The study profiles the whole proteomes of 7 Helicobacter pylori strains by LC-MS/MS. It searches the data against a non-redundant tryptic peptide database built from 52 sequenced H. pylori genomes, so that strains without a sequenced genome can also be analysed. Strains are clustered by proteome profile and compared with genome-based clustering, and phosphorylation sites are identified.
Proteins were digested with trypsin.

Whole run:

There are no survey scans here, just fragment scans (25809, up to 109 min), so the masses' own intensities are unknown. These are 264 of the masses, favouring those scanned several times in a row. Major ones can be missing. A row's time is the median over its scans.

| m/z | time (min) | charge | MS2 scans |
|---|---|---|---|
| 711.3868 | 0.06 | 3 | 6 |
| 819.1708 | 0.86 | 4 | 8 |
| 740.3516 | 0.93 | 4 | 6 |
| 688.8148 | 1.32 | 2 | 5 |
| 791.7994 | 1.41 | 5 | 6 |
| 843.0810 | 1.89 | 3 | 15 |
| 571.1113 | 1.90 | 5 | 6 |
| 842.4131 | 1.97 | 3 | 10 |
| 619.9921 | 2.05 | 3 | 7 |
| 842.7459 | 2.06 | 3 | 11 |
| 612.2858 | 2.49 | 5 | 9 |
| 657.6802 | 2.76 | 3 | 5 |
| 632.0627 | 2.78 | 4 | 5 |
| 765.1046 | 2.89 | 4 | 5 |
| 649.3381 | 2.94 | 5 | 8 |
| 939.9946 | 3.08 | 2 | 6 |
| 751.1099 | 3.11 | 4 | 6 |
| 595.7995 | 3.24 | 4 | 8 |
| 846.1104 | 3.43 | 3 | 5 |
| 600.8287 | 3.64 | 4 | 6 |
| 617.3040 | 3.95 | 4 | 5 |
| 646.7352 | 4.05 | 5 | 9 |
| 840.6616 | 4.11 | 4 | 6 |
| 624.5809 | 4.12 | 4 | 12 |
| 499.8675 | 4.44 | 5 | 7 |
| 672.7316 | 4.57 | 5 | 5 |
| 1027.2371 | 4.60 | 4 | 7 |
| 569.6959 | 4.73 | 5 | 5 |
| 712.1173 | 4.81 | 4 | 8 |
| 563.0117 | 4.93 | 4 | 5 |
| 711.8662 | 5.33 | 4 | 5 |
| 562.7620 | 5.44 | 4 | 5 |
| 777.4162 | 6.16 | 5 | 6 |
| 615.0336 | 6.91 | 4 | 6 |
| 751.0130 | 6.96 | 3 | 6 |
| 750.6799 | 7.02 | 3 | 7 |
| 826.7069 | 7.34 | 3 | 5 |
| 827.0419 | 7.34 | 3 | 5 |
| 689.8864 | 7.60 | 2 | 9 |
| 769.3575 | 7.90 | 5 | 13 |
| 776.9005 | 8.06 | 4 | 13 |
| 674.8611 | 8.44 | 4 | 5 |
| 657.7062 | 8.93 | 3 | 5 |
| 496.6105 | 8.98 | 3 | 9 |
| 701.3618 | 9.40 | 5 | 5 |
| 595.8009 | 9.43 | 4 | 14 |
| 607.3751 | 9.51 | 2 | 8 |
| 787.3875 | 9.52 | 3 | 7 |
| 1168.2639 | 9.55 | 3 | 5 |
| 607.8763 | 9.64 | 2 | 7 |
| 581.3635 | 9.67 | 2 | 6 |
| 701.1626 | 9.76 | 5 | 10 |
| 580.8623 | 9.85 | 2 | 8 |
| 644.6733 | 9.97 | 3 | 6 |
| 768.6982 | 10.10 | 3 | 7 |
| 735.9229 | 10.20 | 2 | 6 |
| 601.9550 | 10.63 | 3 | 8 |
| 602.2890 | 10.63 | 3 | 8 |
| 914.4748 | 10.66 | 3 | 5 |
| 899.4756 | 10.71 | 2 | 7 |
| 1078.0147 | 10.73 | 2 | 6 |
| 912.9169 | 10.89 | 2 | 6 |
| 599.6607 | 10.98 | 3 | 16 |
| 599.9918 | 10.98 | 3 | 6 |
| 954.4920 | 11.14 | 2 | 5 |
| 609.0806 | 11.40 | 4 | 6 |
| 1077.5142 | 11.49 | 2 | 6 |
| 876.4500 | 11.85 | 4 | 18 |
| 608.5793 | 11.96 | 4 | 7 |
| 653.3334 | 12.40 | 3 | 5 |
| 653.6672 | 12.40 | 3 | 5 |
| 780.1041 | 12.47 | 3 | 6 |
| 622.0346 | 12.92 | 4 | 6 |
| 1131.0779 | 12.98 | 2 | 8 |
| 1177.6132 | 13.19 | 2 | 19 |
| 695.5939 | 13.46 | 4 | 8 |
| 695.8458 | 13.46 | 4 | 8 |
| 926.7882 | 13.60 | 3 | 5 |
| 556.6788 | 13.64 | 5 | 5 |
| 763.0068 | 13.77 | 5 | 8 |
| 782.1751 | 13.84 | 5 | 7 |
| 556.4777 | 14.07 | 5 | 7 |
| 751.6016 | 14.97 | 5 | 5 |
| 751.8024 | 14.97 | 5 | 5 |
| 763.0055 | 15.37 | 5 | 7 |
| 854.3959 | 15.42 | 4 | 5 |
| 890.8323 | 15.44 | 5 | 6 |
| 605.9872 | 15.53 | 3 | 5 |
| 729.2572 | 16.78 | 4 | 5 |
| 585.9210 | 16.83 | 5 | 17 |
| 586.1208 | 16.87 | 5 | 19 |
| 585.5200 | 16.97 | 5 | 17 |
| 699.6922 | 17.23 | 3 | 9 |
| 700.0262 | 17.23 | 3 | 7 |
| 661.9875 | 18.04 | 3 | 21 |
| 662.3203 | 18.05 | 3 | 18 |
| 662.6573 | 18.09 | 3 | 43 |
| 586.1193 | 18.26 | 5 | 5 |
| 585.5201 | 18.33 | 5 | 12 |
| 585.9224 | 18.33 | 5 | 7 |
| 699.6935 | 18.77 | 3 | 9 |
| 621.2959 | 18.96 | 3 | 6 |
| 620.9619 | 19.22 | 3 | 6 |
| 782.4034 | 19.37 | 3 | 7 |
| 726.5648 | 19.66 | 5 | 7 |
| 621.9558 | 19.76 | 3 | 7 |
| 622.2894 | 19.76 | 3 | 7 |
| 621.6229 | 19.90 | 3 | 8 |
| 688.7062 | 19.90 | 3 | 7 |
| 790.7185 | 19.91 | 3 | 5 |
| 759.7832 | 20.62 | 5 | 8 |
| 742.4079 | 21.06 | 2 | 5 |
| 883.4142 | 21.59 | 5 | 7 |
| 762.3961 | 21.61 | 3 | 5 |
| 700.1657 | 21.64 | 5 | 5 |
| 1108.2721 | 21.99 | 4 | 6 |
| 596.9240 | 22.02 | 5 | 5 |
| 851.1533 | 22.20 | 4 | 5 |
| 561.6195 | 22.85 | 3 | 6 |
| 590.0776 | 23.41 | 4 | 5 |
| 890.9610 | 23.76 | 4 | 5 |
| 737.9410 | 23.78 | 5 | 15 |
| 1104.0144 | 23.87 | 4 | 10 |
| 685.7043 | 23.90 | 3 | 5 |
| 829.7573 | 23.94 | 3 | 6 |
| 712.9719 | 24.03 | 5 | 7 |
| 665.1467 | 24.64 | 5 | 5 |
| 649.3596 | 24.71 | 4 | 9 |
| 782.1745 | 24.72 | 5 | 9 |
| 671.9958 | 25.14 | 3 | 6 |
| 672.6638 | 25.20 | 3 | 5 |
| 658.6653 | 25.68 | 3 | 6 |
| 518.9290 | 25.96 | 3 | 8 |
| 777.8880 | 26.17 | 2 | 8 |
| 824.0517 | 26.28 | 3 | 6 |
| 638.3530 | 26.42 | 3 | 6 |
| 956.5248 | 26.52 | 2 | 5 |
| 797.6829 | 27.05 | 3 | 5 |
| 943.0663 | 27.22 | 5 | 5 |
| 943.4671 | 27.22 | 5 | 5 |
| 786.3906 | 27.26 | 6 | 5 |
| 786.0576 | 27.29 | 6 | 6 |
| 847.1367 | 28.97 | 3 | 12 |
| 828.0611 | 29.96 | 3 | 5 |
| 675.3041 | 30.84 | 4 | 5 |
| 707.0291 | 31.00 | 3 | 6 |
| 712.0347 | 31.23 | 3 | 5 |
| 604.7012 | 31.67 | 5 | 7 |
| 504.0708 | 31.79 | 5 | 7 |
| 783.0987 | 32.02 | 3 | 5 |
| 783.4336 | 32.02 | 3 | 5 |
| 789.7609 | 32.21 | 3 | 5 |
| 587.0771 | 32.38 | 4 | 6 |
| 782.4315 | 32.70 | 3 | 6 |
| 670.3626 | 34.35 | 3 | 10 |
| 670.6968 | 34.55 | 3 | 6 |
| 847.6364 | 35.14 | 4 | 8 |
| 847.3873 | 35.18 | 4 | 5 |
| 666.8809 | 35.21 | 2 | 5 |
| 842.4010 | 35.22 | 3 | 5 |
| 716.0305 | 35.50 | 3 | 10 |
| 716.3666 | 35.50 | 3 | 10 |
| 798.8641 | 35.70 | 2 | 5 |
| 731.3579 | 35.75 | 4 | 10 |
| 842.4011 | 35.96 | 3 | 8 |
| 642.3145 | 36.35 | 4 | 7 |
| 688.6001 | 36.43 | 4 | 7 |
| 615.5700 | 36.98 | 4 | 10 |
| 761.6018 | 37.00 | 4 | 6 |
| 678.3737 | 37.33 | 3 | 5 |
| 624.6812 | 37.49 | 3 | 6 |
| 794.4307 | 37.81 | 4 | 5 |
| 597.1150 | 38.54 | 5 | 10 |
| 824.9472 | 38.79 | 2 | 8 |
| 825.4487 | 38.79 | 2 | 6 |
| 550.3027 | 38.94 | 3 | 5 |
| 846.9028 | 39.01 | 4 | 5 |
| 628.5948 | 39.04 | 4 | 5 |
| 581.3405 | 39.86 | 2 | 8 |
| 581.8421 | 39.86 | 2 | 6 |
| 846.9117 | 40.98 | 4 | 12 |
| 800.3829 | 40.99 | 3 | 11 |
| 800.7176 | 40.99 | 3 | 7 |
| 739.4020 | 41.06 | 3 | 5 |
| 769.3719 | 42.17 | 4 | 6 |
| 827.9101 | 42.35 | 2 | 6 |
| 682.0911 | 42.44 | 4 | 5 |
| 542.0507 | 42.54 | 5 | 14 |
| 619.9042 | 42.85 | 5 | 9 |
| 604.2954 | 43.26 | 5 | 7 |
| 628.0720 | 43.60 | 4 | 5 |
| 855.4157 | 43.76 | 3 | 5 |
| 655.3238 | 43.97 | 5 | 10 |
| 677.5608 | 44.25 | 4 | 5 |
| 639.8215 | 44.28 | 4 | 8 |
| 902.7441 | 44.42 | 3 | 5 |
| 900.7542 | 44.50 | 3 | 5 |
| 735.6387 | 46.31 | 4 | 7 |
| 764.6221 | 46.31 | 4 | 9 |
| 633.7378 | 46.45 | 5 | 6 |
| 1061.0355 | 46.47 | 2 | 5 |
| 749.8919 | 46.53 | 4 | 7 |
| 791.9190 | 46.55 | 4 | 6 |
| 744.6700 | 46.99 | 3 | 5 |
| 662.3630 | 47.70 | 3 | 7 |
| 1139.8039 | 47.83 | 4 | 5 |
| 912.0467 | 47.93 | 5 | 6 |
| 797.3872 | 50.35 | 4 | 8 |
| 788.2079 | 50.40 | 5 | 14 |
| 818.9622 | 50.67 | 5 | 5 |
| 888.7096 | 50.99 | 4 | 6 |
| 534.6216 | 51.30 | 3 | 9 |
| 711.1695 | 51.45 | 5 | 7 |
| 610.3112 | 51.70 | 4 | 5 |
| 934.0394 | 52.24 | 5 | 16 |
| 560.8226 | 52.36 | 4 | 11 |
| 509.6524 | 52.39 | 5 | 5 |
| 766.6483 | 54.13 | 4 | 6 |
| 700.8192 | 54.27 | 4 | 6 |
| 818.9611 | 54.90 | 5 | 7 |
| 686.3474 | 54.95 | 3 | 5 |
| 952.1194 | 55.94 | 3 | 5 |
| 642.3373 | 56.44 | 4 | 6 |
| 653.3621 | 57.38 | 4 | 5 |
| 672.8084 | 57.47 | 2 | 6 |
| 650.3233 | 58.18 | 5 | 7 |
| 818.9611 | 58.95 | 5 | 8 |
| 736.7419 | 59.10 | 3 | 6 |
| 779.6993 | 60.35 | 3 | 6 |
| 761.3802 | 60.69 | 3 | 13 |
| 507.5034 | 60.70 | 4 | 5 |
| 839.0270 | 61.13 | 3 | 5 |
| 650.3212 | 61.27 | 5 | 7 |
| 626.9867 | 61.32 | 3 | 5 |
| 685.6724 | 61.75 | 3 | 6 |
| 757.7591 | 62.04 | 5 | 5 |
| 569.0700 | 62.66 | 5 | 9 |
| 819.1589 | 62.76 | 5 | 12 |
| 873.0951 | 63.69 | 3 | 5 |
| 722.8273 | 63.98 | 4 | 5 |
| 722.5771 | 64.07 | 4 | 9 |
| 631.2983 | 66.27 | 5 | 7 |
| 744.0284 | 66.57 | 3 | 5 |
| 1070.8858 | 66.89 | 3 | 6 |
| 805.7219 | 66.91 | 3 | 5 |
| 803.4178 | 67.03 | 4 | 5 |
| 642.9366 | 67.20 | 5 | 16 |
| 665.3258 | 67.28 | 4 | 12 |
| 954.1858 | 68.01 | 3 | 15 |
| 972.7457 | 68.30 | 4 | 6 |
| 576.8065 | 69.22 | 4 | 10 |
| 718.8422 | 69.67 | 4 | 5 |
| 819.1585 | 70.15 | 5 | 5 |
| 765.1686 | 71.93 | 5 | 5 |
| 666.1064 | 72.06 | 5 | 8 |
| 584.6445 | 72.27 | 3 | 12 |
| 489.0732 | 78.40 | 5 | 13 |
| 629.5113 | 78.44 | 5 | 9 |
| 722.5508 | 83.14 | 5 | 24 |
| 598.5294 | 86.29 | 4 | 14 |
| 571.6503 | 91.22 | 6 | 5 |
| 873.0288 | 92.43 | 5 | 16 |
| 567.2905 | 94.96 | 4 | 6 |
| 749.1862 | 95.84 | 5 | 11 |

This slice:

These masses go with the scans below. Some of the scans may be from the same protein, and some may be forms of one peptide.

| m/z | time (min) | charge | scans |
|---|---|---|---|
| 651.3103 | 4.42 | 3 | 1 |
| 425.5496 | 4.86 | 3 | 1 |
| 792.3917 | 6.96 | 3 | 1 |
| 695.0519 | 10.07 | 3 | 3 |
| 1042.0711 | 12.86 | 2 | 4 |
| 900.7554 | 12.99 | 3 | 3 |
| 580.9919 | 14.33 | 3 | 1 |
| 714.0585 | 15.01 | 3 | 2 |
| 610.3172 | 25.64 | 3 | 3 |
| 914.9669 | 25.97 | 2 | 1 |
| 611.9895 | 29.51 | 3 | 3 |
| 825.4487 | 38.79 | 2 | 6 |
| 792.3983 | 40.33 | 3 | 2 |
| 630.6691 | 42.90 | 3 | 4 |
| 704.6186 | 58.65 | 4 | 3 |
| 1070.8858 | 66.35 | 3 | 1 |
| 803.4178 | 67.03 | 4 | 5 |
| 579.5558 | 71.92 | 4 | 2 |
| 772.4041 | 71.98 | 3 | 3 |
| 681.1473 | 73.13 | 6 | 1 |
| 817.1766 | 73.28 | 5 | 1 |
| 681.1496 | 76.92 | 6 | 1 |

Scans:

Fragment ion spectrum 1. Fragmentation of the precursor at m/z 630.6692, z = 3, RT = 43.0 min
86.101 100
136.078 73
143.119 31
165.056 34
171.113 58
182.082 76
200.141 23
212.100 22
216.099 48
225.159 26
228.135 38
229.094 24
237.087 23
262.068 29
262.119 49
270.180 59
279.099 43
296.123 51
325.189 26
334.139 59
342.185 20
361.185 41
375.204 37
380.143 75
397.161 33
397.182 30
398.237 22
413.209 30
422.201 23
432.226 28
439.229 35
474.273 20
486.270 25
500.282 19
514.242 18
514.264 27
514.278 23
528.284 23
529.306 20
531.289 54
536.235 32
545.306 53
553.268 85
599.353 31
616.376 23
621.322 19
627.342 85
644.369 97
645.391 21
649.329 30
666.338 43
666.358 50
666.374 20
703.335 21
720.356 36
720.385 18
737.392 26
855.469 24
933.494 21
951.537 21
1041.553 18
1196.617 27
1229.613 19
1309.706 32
Assigned peaks: no assignments
Leading candidate: no reliable match

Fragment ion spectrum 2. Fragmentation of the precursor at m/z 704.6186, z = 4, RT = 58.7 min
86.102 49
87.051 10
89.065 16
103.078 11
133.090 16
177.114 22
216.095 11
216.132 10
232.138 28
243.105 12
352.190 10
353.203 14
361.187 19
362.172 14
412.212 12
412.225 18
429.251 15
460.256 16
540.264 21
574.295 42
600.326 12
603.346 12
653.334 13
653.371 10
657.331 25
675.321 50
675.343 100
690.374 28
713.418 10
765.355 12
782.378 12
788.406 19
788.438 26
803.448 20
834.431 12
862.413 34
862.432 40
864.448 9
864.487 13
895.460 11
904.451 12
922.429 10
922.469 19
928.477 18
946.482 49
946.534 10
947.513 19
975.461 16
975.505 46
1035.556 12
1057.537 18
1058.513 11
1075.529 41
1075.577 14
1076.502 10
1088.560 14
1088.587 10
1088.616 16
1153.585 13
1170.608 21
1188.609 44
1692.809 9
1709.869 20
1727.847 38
Assigned peaks:
232.14 y2 +GR
361.19 y3 +E
460.26 y4 +V
574.30 y5 +N
675.34 y6 +T
788.44 y7 +I
946.48 y9 +GT
1075.53 y10 +E
1188.61 y11 +L
864.45 y16++
600.33 b6
862.43 b8 +DF
975.51 b9 +I
1088.59 b10 +L
657.33 y6-H2O
928.48 y9-H2O
1057.54 y10-H2O
1058.51 y10-NH3
1170.61 y11-H2O
1709.87 y16-H2O
834.43 a8
947.51 a9
216.10 internal-TN
216.13 internal-SK
362.17 internal-VDF
Leading candidate: DAVSKVDFILPSLNQLEGTITNVEGR
Match confidence: 50%
Also possible: DAVSKVDFILPSLNQIEGTITNVEGR, 50%
These differ only by I and L, which have the same mass.
From: a variant or close relative of NADH-quinone oxidoreductase subunit G (F7218_03820, A0A7K1P0K7)

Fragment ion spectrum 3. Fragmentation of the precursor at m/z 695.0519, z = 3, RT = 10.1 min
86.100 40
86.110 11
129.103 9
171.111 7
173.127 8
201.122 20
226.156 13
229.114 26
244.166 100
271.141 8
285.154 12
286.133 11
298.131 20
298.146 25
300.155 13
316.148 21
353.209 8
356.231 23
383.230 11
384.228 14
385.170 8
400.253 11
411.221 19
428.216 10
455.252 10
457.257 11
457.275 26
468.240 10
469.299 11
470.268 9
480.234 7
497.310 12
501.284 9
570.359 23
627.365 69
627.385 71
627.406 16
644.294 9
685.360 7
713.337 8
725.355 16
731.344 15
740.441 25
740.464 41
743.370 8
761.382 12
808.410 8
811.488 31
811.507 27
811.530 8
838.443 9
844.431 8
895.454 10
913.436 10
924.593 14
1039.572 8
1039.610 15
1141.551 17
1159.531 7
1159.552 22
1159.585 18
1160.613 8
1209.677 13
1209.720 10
Assigned peaks:
244.17 y2 +PK
400.25 y4 +GV
457.28 y5 +G
570.36 y6 +I
627.39 y7 +G
740.46 y8 +L
811.51 y9 +A
924.59 y10 +L
1039.61 y11 +D
1209.72 y13 +GL
229.11 b2 +ID
316.15 b3 +S
761.38 b8
1159.59 b12
129.10 y1-H2O
226.16 y2-H2O
383.23 y4-NH3
411.22 b4-H2O
743.37 b8-H2O
1141.55 b12-H2O
201.12 a2
285.15 internal-GIGG
300.16 internal-DLA
Leading candidate: IDSISTGSLGLDLALGIGGVPK
Match confidence: 99%
Also possible: nothing close
From: Protein RecA (recA, P42445)

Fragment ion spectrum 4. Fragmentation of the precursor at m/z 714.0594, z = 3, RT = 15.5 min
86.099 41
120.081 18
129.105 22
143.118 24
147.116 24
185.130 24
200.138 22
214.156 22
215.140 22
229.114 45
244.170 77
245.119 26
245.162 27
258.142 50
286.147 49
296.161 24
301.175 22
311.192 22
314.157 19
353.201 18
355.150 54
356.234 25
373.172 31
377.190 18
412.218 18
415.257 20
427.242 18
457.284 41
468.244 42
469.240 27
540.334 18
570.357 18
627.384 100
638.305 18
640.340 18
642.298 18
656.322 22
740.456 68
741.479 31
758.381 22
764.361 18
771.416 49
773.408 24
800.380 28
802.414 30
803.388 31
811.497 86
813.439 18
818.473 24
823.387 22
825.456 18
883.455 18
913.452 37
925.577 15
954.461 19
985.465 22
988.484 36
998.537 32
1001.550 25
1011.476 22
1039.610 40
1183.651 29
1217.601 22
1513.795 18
Assigned peaks: no assignments
Leading candidate: unknown

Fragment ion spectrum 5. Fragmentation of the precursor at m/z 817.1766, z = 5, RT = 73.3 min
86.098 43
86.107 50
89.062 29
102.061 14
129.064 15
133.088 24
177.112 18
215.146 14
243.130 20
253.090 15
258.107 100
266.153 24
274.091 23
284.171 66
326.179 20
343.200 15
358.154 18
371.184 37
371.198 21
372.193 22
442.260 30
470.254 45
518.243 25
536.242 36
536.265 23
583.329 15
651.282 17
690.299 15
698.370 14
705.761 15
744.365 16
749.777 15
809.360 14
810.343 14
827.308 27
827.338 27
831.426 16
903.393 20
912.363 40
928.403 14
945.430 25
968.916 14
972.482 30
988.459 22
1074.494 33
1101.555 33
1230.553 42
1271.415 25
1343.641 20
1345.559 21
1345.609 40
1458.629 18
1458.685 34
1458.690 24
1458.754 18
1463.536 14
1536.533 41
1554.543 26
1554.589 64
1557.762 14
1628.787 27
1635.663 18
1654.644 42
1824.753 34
Assigned peaks:
284.17 y2 +HK
536.27 y4 +HD
651.28 y5 +S[+27.9949]
705.76 y11++
1554.59 y13 +SG
912.36 y16++ +IVG
129.06 b2 +GA
258.11 b3 +E
371.20 b4 +I
470.25 b5 +V
698.37 b7 +LD
518.24 y4-H2O
903.39 y16-H2O++
86.10 Imm-L/I
Leading candidate: GAEIVLDGVEYMVLELEDILGIVGSGSC[+57.0215]C[+57.0215]HTNS[+27.9949]HDHK
Match confidence: 35%
Also possible: nothing close
From: 10 kDa chaperonin (hspA, Q6A0R4), if the peptide is right

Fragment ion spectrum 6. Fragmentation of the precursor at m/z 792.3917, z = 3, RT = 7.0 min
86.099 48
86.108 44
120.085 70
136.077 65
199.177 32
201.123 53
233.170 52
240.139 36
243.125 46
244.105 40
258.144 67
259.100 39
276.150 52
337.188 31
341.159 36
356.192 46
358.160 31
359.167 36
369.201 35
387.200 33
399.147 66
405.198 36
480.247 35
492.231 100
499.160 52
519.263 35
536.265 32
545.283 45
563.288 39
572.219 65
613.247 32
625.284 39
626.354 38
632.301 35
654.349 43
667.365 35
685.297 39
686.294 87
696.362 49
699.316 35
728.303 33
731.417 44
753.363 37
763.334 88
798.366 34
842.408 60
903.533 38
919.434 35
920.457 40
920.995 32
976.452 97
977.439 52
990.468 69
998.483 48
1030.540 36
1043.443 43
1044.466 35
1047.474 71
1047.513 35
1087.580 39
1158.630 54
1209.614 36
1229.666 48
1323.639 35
Assigned peaks: no assignments
Leading candidate: no peptide assigned

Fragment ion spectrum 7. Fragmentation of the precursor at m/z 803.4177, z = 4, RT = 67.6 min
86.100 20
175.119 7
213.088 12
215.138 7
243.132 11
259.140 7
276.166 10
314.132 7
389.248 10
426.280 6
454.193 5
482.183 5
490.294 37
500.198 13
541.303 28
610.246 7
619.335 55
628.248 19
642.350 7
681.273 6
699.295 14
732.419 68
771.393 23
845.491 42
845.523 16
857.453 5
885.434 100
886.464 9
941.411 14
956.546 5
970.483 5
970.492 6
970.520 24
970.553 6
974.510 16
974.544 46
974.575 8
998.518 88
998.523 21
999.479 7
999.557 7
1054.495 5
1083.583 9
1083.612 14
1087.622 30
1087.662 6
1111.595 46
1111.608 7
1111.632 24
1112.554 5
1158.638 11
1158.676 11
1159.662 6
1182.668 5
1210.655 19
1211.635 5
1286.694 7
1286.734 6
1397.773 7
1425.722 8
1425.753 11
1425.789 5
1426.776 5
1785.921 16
Assigned peaks:
175.12 y1 +R
276.17 y2 +T
389.25 y3 +I
490.29 y4 +T
619.34 y5 +E
732.42 y6 +L
845.52 y7 +I
974.54 y8 +E
1087.62 y9 +L
1158.68 y10 +A
1286.73 y11 +Q
1785.92 y16
426.28 b4
541.30 b5 +D
642.35 b6 +T
771.39 b7 +E
885.43 b8 +N
998.52 b9 +L
1111.61 b10 +L
1210.66 b11 +V
1425.75 b13 +SQ
259.14 y2-NH3
956.55 y8-H2O
1397.77 y12-H2O
1211.64 y22-H2O++
970.52 a9
1083.61 a10
1182.67 a11
215.14 internal-TI
243.13 internal-LE
314.13 internal-PDT
500.20 internal-PDTGE
Leading candidate: RLGVDTENLLVSQPDTGEQALEILETITR
Match confidence: 99%
Also possible: nothing close
From: Protein RecA (recA, P42445)

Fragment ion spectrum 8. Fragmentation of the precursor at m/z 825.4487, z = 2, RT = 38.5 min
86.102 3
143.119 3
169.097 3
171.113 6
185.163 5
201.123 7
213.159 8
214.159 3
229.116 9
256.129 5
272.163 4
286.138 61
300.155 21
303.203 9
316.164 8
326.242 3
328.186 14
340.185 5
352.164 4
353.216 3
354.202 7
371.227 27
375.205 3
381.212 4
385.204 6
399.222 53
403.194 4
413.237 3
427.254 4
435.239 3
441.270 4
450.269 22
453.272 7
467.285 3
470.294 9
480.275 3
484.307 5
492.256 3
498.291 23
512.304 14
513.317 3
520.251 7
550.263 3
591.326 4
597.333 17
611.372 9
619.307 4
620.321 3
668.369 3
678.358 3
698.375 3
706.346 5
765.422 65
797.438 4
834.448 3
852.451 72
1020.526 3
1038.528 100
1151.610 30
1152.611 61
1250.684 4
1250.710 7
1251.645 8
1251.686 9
Assigned peaks: no assignments
Leading candidate: unassigned

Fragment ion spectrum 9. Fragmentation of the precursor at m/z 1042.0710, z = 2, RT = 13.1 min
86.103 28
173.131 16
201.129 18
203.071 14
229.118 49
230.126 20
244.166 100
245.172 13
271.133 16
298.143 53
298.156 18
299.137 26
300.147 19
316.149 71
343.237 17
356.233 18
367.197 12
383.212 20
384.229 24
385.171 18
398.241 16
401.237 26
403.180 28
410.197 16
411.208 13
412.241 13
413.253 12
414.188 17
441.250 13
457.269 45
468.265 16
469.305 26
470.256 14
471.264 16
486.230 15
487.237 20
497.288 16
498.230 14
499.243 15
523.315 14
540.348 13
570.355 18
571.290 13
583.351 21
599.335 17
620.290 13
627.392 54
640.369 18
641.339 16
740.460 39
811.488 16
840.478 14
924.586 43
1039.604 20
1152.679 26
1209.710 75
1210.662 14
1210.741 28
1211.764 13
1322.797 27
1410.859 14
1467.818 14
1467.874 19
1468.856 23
The same neutral mass as scan 3, at another charge, but 3 min later. The peaks in common include scan 3's y5, y6, y7, y8, y9, y10, y11 and y13.
Assigned peaks:
244.17 y2 +PK
343.24 y3 +V
457.27 y5 +GG
570.36 y6 +I
627.39 y7 +G
740.46 y8 +L
811.49 y9 +A
924.59 y10 +L
1039.60 y11 +D
1152.68 y12 +L
1209.71 y13 +G
1322.80 y14 +L
229.12 b2 +ID
316.15 b3 +S
298.14 b3-H2O
403.18 internal-DSIS
Leading candidate: IDSISTGSLGLDLALGIGGVPK
Match confidence: 99%
Also possible: nothing close
From: Protein RecA (recA, P42445)

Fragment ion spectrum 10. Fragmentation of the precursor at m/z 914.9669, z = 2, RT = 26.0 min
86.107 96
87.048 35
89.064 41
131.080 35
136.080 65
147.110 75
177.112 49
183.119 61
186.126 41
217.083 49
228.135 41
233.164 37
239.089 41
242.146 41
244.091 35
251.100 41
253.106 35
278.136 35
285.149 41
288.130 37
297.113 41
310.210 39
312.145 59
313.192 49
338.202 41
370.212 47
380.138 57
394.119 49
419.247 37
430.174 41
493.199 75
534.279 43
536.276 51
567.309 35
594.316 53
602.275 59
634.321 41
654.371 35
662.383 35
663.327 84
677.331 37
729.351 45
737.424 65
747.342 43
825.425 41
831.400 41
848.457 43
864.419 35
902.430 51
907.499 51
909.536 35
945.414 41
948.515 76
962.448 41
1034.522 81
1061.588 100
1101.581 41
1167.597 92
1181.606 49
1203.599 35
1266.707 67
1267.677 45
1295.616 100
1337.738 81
Assigned peaks:
147.11 y1 +K
567.31 y5
737.42 y7 +GL
217.08 b2 +TD
380.14 b3 +Y
663.33 b6 +LAV
662.38 y6-H2O
962.45 b9-NH3
Leading candidate: TDYLAVMQGLGLTVGYK
Match confidence: 90%
Also possible: nothing close
From: Outer membrane protein (BIZ48_03215, A0A0K9MUM7)

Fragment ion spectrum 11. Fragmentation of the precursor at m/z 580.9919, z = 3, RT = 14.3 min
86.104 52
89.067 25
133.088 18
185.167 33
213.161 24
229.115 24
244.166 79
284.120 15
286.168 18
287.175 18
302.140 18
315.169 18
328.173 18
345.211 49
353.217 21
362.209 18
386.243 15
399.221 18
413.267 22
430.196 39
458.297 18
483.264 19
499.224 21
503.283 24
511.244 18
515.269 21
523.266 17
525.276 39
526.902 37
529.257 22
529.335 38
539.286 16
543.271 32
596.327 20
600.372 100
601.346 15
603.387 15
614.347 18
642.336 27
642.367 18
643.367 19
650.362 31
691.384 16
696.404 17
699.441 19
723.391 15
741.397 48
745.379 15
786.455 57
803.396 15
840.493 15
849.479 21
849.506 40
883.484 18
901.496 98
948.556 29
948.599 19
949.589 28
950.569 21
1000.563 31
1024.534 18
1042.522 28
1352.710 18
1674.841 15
Assigned peaks:
244.17 y2 +PK
345.21 y3 +T
458.30 y4 +L
529.34 y5 +A
600.37 y6 +A
699.44 y7 +V
901.50 y9 +DS
1000.56 y10 +V
315.17 b4
430.20 b5 +D
543.27 b6 +L
642.34 b7 +V
840.49 b9 +VV
1042.52 b11 +DS
883.48 y9-H2O
525.28 b6-H2O
723.39 b8-H2O
1024.53 b11-H2O
614.35 a7
399.22 internal-GIDL
Leading candidate: SGGIDLVVVDSVAALTPK
Match confidence: 99%
Also possible: nothing close
From: Protein RecA (recA, P42445)

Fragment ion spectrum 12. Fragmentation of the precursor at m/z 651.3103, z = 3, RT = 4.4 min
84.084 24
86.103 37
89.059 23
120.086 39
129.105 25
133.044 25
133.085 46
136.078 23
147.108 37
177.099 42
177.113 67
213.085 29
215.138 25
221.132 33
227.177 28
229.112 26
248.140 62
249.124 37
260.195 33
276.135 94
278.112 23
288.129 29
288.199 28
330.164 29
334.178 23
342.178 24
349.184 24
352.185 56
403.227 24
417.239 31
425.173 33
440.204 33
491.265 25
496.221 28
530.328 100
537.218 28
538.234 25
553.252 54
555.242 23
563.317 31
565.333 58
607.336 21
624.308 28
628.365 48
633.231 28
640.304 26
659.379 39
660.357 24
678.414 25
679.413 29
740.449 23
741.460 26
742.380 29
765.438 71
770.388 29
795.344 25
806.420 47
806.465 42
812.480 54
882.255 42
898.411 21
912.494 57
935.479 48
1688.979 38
Assigned peaks:
260.20 y2 +LK
565.33 y5 +ASF
678.41 y6 +I
765.44 y7 +S
276.14 b2 +[+57.0215]-FA
496.22 b4 +YG
553.25 b5 +G
177.10 a1
248.14 a2
278.11 internal-YGG
133.04 Imm-C(cam)
136.08 Imm-Y
Leading candidate: [+57.0215]-FAYGGVC[+57.0215]NNFSIASFLK
Match confidence: 35%
Also possible: nothing close
From: Valyl-tRNA synthetase (HGK51_00080, A0ABD7CA15), if the peptide is right

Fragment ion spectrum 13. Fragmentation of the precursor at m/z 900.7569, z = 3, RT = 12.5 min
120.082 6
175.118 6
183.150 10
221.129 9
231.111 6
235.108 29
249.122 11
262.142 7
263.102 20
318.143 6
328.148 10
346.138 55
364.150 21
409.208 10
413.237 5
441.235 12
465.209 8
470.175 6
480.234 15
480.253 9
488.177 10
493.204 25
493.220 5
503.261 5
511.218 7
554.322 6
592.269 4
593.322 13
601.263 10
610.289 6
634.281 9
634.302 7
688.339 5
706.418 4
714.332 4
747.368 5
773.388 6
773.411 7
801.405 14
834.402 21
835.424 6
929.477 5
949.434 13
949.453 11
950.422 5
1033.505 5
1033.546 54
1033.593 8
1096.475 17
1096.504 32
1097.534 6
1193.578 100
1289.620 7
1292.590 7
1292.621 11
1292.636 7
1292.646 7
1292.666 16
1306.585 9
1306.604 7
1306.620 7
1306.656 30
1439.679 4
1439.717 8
Assigned peaks:
175.12 y1 +R
441.24 b4
835.42 b15++
634.30 y5-H2O
318.14 y5-NH3++
183.15 a2
413.24 a4
120.08 Imm-F
Leading candidate: LPTEAGFKAIEFDHLTN[+0.9840]YFTNDR
Match confidence: 25%
Also possible: DLNM[+15.9949]DC[+57.0215]IIAEIKAQYDDVASRSR as its M+1 isotope, 15%; LPTEAGFKAIEFDHLTNYFTN[+0.9840]DR, 5%
From: NADH-quinone oxidoreductase subunit G (F7218_03820, A0A7K1P0K7), if the peptide is right

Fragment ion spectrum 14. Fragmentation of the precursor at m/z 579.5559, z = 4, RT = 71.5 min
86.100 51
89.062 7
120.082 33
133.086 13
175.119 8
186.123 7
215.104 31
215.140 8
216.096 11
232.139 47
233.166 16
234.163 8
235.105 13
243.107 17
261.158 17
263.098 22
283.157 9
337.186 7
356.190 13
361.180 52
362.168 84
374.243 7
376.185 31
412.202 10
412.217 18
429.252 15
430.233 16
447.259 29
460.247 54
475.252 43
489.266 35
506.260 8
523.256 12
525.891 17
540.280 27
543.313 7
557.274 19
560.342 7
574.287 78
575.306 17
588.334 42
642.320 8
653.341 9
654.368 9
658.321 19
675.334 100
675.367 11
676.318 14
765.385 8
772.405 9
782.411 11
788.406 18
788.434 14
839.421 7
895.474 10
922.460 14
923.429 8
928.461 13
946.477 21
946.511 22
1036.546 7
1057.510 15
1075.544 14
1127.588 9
Assigned peaks:
175.12 y1 +R
232.14 y2 +G
361.18 y3 +E
460.25 y4 +V
574.29 y5 +N
675.33 y6 +T
788.43 y7 +I
946.51 y9 +GT
1075.54 y10 +E
772.41 y14++
489.27 y18++++
215.10 b2 +VD
362.17 b3 +F
475.25 b4 +I
588.33 b5 +L
1127.59 b10
557.27 y5-NH3
658.32 y6-NH3
928.46 y9-H2O
1057.51 y10-H2O
447.26 a4
560.34 a5
575.31 precursor-NH3++++
216.10 internal-TN
233.17 internal-FI-CO
235.11 internal-DF-CO
243.11 internal-NQ
261.16 internal-FI
263.10 internal-DF
356.19 internal-LNQ
374.24 internal-FIL
376.19 internal-DFI
412.22 internal-PSLN
120.08 Imm-F
Leading candidate: VDFILPSLNQLEGTITNVEGR
Match confidence: 45%
Also possible: VDFILPSLNQIEGTITNVEGR, 45%
These differ only by I and L, which have the same mass.
From: a variant or close relative of NADH-quinone oxidoreductase subunit G (F7218_03820, A0A7K1P0K7)

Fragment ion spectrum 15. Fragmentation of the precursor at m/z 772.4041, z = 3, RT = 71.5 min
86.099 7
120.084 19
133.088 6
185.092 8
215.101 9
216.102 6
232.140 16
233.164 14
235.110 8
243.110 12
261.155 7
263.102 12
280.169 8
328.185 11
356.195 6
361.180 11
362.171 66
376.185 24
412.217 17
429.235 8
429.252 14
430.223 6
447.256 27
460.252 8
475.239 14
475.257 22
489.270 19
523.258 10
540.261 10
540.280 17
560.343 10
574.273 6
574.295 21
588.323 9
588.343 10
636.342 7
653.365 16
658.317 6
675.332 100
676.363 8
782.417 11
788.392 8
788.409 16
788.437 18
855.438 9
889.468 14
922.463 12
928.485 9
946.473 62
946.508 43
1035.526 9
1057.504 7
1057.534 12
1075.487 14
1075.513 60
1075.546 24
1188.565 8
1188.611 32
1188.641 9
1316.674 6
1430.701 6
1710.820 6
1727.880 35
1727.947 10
Assigned peaks:
232.14 y2 +GR
361.18 y3 +E
460.25 y4 +V
574.30 y5 +N
675.33 y6 +T
788.44 y7 +I
889.47 y8 +T
946.51 y9 +G
1075.55 y10 +E
1188.61 y11 +L
1316.67 y12 +Q
1430.70 y13 +N
1727.88 y16 +PSL
215.10 b2 +VD
362.17 b3 +F
475.26 b4 +I
588.34 b5 +L
658.32 y6-NH3
928.49 y9-H2O
1057.53 y10-H2O
855.44 y16-H2O++
447.26 a4
560.34 a5
185.09 internal-PS
243.11 internal-NQ
263.10 internal-DF
376.19 internal-DFI
412.22 internal-PSLN
489.27 internal-DFIL
540.28 internal-PSLNQ
653.37 internal-PSLNQL
86.10 Imm-L/I
120.08 Imm-F
Leading candidate: VDFILPSLNQLEGTITNVEGR
Match confidence: 45%
Also possible: VDFILPSLNQIEGTITNVEGR, 45%
These differ only by I and L, which have the same mass.
From: a variant or close relative of NADH-quinone oxidoreductase subunit G (F7218_03820, A0A7K1P0K7)

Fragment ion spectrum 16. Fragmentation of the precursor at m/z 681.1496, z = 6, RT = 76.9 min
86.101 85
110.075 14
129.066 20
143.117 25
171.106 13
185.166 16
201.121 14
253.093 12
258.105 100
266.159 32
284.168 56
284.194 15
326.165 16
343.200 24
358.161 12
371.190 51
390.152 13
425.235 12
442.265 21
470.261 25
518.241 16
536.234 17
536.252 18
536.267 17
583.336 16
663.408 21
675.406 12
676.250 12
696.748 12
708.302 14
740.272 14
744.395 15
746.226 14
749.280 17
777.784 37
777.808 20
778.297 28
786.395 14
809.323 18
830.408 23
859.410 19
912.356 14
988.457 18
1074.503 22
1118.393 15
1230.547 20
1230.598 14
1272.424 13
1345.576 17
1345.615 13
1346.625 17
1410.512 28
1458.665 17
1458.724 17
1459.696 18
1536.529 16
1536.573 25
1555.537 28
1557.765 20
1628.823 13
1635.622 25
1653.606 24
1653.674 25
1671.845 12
Assigned peaks:
284.17 y2 +HK
536.25 y4 +HD
1410.51 y11
777.78 y13++ +SG
912.36 y16++ +IVG
129.07 b2 +GA
258.11 b3 +E
371.19 b4 +I
470.26 b5 +V
583.34 b6 +L
266.16 y2-H2O
518.24 y4-H2O
696.75 y11-H2O++
1536.57 y13-H2O
284.19 internal-ILG
Leading candidate: GAEIVLDGVEYMVLELEDILGIVGSGSC[+57.0215]C[+57.0215]HTNS[+27.9949]HDHK
Match confidence: 20%
Also possible: GAEIVLDGVEYMVLELEDILGIVGSGS[+27.9949]C[+57.0215]C[+57.0215]HTNSHDHK, 20%
The peaks do not settle the modification site.
From: 10 kDa chaperonin (hspA, Q6A0R4), if the peptide is right

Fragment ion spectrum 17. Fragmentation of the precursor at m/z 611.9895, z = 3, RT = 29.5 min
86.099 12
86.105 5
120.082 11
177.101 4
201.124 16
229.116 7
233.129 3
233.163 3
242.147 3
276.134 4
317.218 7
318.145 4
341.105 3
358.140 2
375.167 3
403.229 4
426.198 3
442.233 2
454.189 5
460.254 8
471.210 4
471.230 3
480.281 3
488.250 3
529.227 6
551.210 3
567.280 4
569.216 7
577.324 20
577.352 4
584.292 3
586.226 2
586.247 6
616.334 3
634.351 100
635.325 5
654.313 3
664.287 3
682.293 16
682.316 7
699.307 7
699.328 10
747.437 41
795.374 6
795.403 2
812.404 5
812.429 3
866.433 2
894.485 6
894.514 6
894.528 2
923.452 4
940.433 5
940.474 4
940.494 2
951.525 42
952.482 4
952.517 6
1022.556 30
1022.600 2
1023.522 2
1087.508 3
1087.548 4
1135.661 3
Assigned peaks:
317.22 y3 +GLK
480.28 y4 +Y
577.32 y5 +P
634.35 y6 +G
747.44 y7 +I
894.51 y8 +F
951.53 y9 +G
1022.56 y10 +A
1135.66 y11 +I
229.12 b2 +DL
529.23 b5 +DNA
586.25 b6 +G
699.33 b7 +L
812.40 b8 +I
940.47 b10 +AG
1087.55 b11 +F
569.22 b6-NH3
682.29 b7-NH3
795.37 b8-NH3
866.43 b9-NH3
923.45 b10-NH3
201.12 a2
242.15 internal-AGL
276.13 internal-AGF
318.15 internal-GPY
375.17 internal-GPYG
86.10 Imm-L/I
120.08 Imm-F
Leading candidate: DLDNAGLIAGFIGPYGLK
Match confidence: 99%
Also possible: nothing close
From: a variant or close relative of Proline--tRNA ligase (proS, P56124)

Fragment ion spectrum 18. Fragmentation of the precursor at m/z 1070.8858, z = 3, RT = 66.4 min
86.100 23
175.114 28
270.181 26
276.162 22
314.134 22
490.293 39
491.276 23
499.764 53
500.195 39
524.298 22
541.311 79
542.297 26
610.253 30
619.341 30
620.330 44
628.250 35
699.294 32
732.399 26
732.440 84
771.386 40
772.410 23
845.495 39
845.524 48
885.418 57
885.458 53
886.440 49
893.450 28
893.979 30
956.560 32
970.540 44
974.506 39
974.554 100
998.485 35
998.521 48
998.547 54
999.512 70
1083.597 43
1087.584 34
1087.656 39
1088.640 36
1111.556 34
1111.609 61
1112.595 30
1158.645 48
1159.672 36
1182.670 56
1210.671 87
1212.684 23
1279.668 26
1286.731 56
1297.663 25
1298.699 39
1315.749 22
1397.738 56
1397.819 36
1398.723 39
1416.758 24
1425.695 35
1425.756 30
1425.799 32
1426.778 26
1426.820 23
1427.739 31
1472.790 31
Same neutral mass as scan 7, at another charge. The peaks in common include scan 7's b10, b11, b13, y2, y4, y5, y8 and y11.
Assigned peaks:
276.16 y2 +TR
490.29 y4 +TI
619.34 y5 +E
732.44 y6 +L
845.50 y7 +I
974.55 y8 +E
1087.66 y9 +L
1286.73 y11 +QA
1472.79 y13 +GE
893.45 y16++ +PDT
541.31 b5
771.39 b7 +TE
885.46 b8 +N
998.52 b9 +L
499.76 b9++
1111.61 b10 +L
1210.67 b11 +V
1425.76 b13 +SQ
956.56 y8-H2O
1397.74 y12-H2O
1398.72 y12-NH3
270.18 internal-LGV
314.13 internal-PDT
500.20 internal-PDTGE
628.25 internal-PDTGEQ
Leading candidate: RLGVDTENLLVSQPDTGEQALEILETITR
Match confidence: 99%
Also possible: nothing close
From: Protein RecA (recA, P42445)

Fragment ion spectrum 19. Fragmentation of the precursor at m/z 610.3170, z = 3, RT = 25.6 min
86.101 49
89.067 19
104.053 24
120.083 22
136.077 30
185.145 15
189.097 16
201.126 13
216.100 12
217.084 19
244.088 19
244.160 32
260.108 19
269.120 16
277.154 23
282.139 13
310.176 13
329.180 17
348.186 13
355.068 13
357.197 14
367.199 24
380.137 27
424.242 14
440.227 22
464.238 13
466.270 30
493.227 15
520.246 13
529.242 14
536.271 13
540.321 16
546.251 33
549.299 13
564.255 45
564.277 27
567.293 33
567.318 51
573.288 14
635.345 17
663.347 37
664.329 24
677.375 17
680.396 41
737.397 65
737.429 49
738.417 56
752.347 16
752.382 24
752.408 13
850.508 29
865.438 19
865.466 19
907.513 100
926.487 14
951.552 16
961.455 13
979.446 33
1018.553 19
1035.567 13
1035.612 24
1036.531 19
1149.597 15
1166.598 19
The same neutral mass as scan 10, in a different charge state and at about the same time. Recurring here: scan 10's b2, y5 and y7.
Assigned peaks:
310.18 y2 +YK
367.20 y3 +G
466.27 y4 +V
567.32 y5 +T
680.40 y6 +L
737.43 y7 +G
850.51 y8 +L
907.51 y9 +G
1035.57 y10 +Q
217.08 b2 +TD
493.23 b4 +YL
564.28 b5 +A
663.35 b6 +V
979.45 b9 +MQG
549.30 y5-H2O
1018.55 y10-NH3
1149.60 y11-NH3
546.25 b5-H2O
961.46 b9-H2O
536.27 a5
635.35 a6
201.13 internal-TV
260.11 internal-MQ
277.15 internal-YL
104.05 Imm-M
136.08 Imm-Y
Leading candidate: TDYLAVMQGLGLTVGYK
Match confidence: 99%
Also possible: nothing close
From: Outer membrane protein (BIZ48_03215, A0A0K9MUM7)

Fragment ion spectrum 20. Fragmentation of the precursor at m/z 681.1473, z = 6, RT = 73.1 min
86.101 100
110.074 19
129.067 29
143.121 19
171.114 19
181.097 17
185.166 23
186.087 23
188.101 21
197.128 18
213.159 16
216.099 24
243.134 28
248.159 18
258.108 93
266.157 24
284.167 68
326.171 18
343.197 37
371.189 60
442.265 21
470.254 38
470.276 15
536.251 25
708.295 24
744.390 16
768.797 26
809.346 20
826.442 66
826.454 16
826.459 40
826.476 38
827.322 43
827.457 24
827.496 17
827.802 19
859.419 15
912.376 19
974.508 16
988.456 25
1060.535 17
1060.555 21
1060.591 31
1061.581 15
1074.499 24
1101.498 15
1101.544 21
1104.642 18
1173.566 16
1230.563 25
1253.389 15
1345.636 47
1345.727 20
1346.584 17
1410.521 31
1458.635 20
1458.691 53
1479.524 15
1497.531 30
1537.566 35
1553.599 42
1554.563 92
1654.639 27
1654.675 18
Assigned peaks:
284.17 y2 +HK
536.25 y4 +HD
1410.52 y11
1554.56 y13 +SG
912.38 y16++ +IVG
129.07 b2 +GA
258.11 b3 +E
371.19 b4 +I
470.25 b5 +V
266.16 y2-H2O
1537.57 y13-NH3
768.80 y13-H2O++
343.20 a4
442.27 a5
Leading candidate: GAEIVLDGVEYMVLELEDILGIVGSGS[+27.9949]C[+57.0215]C[+57.0215]HTNSHDHK
Match confidence: 15%
Also possible: GAEIVLDGVEYMVLELEDILGIVGSGSC[+57.0215]C[+57.0215]HTNS[+27.9949]HDHK, 15%
The peaks do not settle the modification site.
From: 10 kDa chaperonin (hspA, Q6A0R4), if the peptide is right

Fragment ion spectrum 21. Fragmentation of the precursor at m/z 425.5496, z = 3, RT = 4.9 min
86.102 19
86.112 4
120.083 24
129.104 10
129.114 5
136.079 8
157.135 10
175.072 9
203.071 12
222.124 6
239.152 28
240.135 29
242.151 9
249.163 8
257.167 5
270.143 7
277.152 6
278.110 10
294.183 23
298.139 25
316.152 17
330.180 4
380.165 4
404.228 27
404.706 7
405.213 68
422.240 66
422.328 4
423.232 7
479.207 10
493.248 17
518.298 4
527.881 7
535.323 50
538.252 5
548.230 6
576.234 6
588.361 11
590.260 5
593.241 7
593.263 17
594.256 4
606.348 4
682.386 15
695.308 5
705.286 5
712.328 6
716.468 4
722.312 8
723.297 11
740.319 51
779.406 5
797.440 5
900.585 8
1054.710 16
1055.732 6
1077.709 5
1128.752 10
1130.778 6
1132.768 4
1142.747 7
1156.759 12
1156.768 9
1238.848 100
Assigned peaks:
294.18 y2 +KF
422.24 y3 +Q
535.32 y4 +I
682.39 y5 +F
316.15 b3 +DSL
479.21 b4 +Y
593.26 b5 +N
740.32 b6 +F
277.15 y2-NH3
404.23 y3-H2O
405.21 y3-NH3
518.30 y4-NH3
779.41 y6-NH3
298.14 b3-H2O
576.23 b5-NH3
722.31 b6-H2O
723.30 b6-NH3
175.07 a2
712.33 a6
242.15 internal-IQ
120.08 Imm-F
Leading candidate: DSLYNFIQKF
Match confidence: 90%
Also possible: nothing close
From: Aminodeoxyfutalosine synthase (mqnE, O25368)

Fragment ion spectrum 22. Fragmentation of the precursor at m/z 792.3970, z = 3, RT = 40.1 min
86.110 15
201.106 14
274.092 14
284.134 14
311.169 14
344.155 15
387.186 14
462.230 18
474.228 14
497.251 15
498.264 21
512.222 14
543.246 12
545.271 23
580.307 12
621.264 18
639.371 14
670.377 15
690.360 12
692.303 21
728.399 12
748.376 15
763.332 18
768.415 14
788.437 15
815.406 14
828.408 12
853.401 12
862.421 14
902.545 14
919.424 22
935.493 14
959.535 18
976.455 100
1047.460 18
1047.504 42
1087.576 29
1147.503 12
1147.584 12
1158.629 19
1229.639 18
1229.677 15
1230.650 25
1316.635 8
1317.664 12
Assigned peaks:
621.26 y5
692.30 y6 +A
763.33 y7 +A
862.42 y8 +V
919.42 y9 +G
976.46 y10 +G
1047.50 y11 +A
462.23 b5
959.54 b10
1087.58 b12 +AG
1158.63 b13 +A
1229.64 b14 +A
387.19 y3-H2O
474.23 y4-H2O
545.27 b6-H2O
1230.65 b14 13C
Leading candidate: FGVSATPTVVAGAAVAGGVAAESEEK
Match confidence: 75%
Also possible: FGVSATPTVVAGAAVAGGAVAESEEK, 15%
The evidence is split between these peptides.
From: a variant or close relative of Large ribosomal subunit protein bL12 (rplL, P55834), if the peptide is right

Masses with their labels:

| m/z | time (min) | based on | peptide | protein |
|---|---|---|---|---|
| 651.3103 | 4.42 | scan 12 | [+57.0215]-FAYGGVC[+57.0215]NNFSIASFLK (only a guess) | Valyl-tRNA synthetase (A0ABD7CA15), if the peptide is right |
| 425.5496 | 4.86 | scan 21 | DSLYNFIQKF | mqnE |
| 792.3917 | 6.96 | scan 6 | unknown | - |
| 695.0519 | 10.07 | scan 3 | IDSISTGSLGLDLALGIGGVPK | recA |
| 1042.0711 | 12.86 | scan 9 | IDSISTGSLGLDLALGIGGVPK | recA |
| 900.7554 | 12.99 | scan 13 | LPTEAGFKAIEFDHLTN[+0.9840]YFTNDR (only a guess) | NADH-quinone oxidoreductase subunit G (A0A7K1P0K7), if the peptide is right |
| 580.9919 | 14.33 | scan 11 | SGGIDLVVVDSVAALTPK | recA |
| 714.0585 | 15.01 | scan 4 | unknown | - |
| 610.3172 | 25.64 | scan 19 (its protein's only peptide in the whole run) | TDYLAVMQGLGLTVGYK | Outer membrane protein (A0A0K9MUM7) (rests on one peptide) |
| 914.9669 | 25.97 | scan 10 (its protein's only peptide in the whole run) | TDYLAVMQGLGLTVGYK | Outer membrane protein (A0A0K9MUM7) (rests on one peptide) |
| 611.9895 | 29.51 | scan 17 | DLDNAGLIAGFIGPYGLK | a variant or close relative of proS |
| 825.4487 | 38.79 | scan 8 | unknown | - |
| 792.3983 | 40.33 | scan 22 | FGVSATPTVVAGAAVAGGVAAESEEK (uncertain) | a variant or close relative of rplL, if the peptide is right |
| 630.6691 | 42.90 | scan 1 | unknown | - |
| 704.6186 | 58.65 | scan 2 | DAVSKVDFILPSLNQLEGTITNVEGR (I or L uncertain) | a variant or close relative of NADH-quinone oxidoreductase subunit G (A0A7K1P0K7) |
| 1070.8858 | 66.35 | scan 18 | RLGVDTENLLVSQPDTGEQALEILETITR | recA |
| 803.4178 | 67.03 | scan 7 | RLGVDTENLLVSQPDTGEQALEILETITR | recA |
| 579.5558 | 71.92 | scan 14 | VDFILPSLNQLEGTITNVEGR (I or L uncertain) | a variant or close relative of NADH-quinone oxidoreductase subunit G (A0A7K1P0K7) |
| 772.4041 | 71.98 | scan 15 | VDFILPSLNQLEGTITNVEGR (I or L uncertain) | a variant or close relative of NADH-quinone oxidoreductase subunit G (A0A7K1P0K7) |
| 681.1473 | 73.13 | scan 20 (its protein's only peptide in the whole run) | GAEIVLDGVEYMVLELEDILGIVGSGS[+27.9949]C[+57.0215]C[+57.0215]HTNSHDHK (only a guess) | hspA, if the peptide is right (rests on one peptide) |
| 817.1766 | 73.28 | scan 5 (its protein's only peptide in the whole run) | GAEIVLDGVEYMVLELEDILGIVGSGSC[+57.0215]C[+57.0215]HTNS[+27.9949]HDHK (only a guess) | hspA, if the peptide is right (rests on one peptide) |
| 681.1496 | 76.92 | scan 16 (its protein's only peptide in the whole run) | GAEIVLDGVEYMVLELEDILGIVGSGSC[+57.0215]C[+57.0215]HTNS[+27.9949]HDHK (only a guess) | hspA, if the peptide is right (rests on one peptide) |

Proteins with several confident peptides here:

- Scans 2, 14 and 15: 2 peptides of NADH-quinone oxidoreductase subunit G (F7218_03820, A0A7K1P0K7) or of its close relatives. Scan 13 may belong here too.
- Scans 3, 7, 9, 11 and 18: 3 peptides of Protein RecA (recA, P42445). These scans cover residues 38-59 and 107-153 of its 347 residues.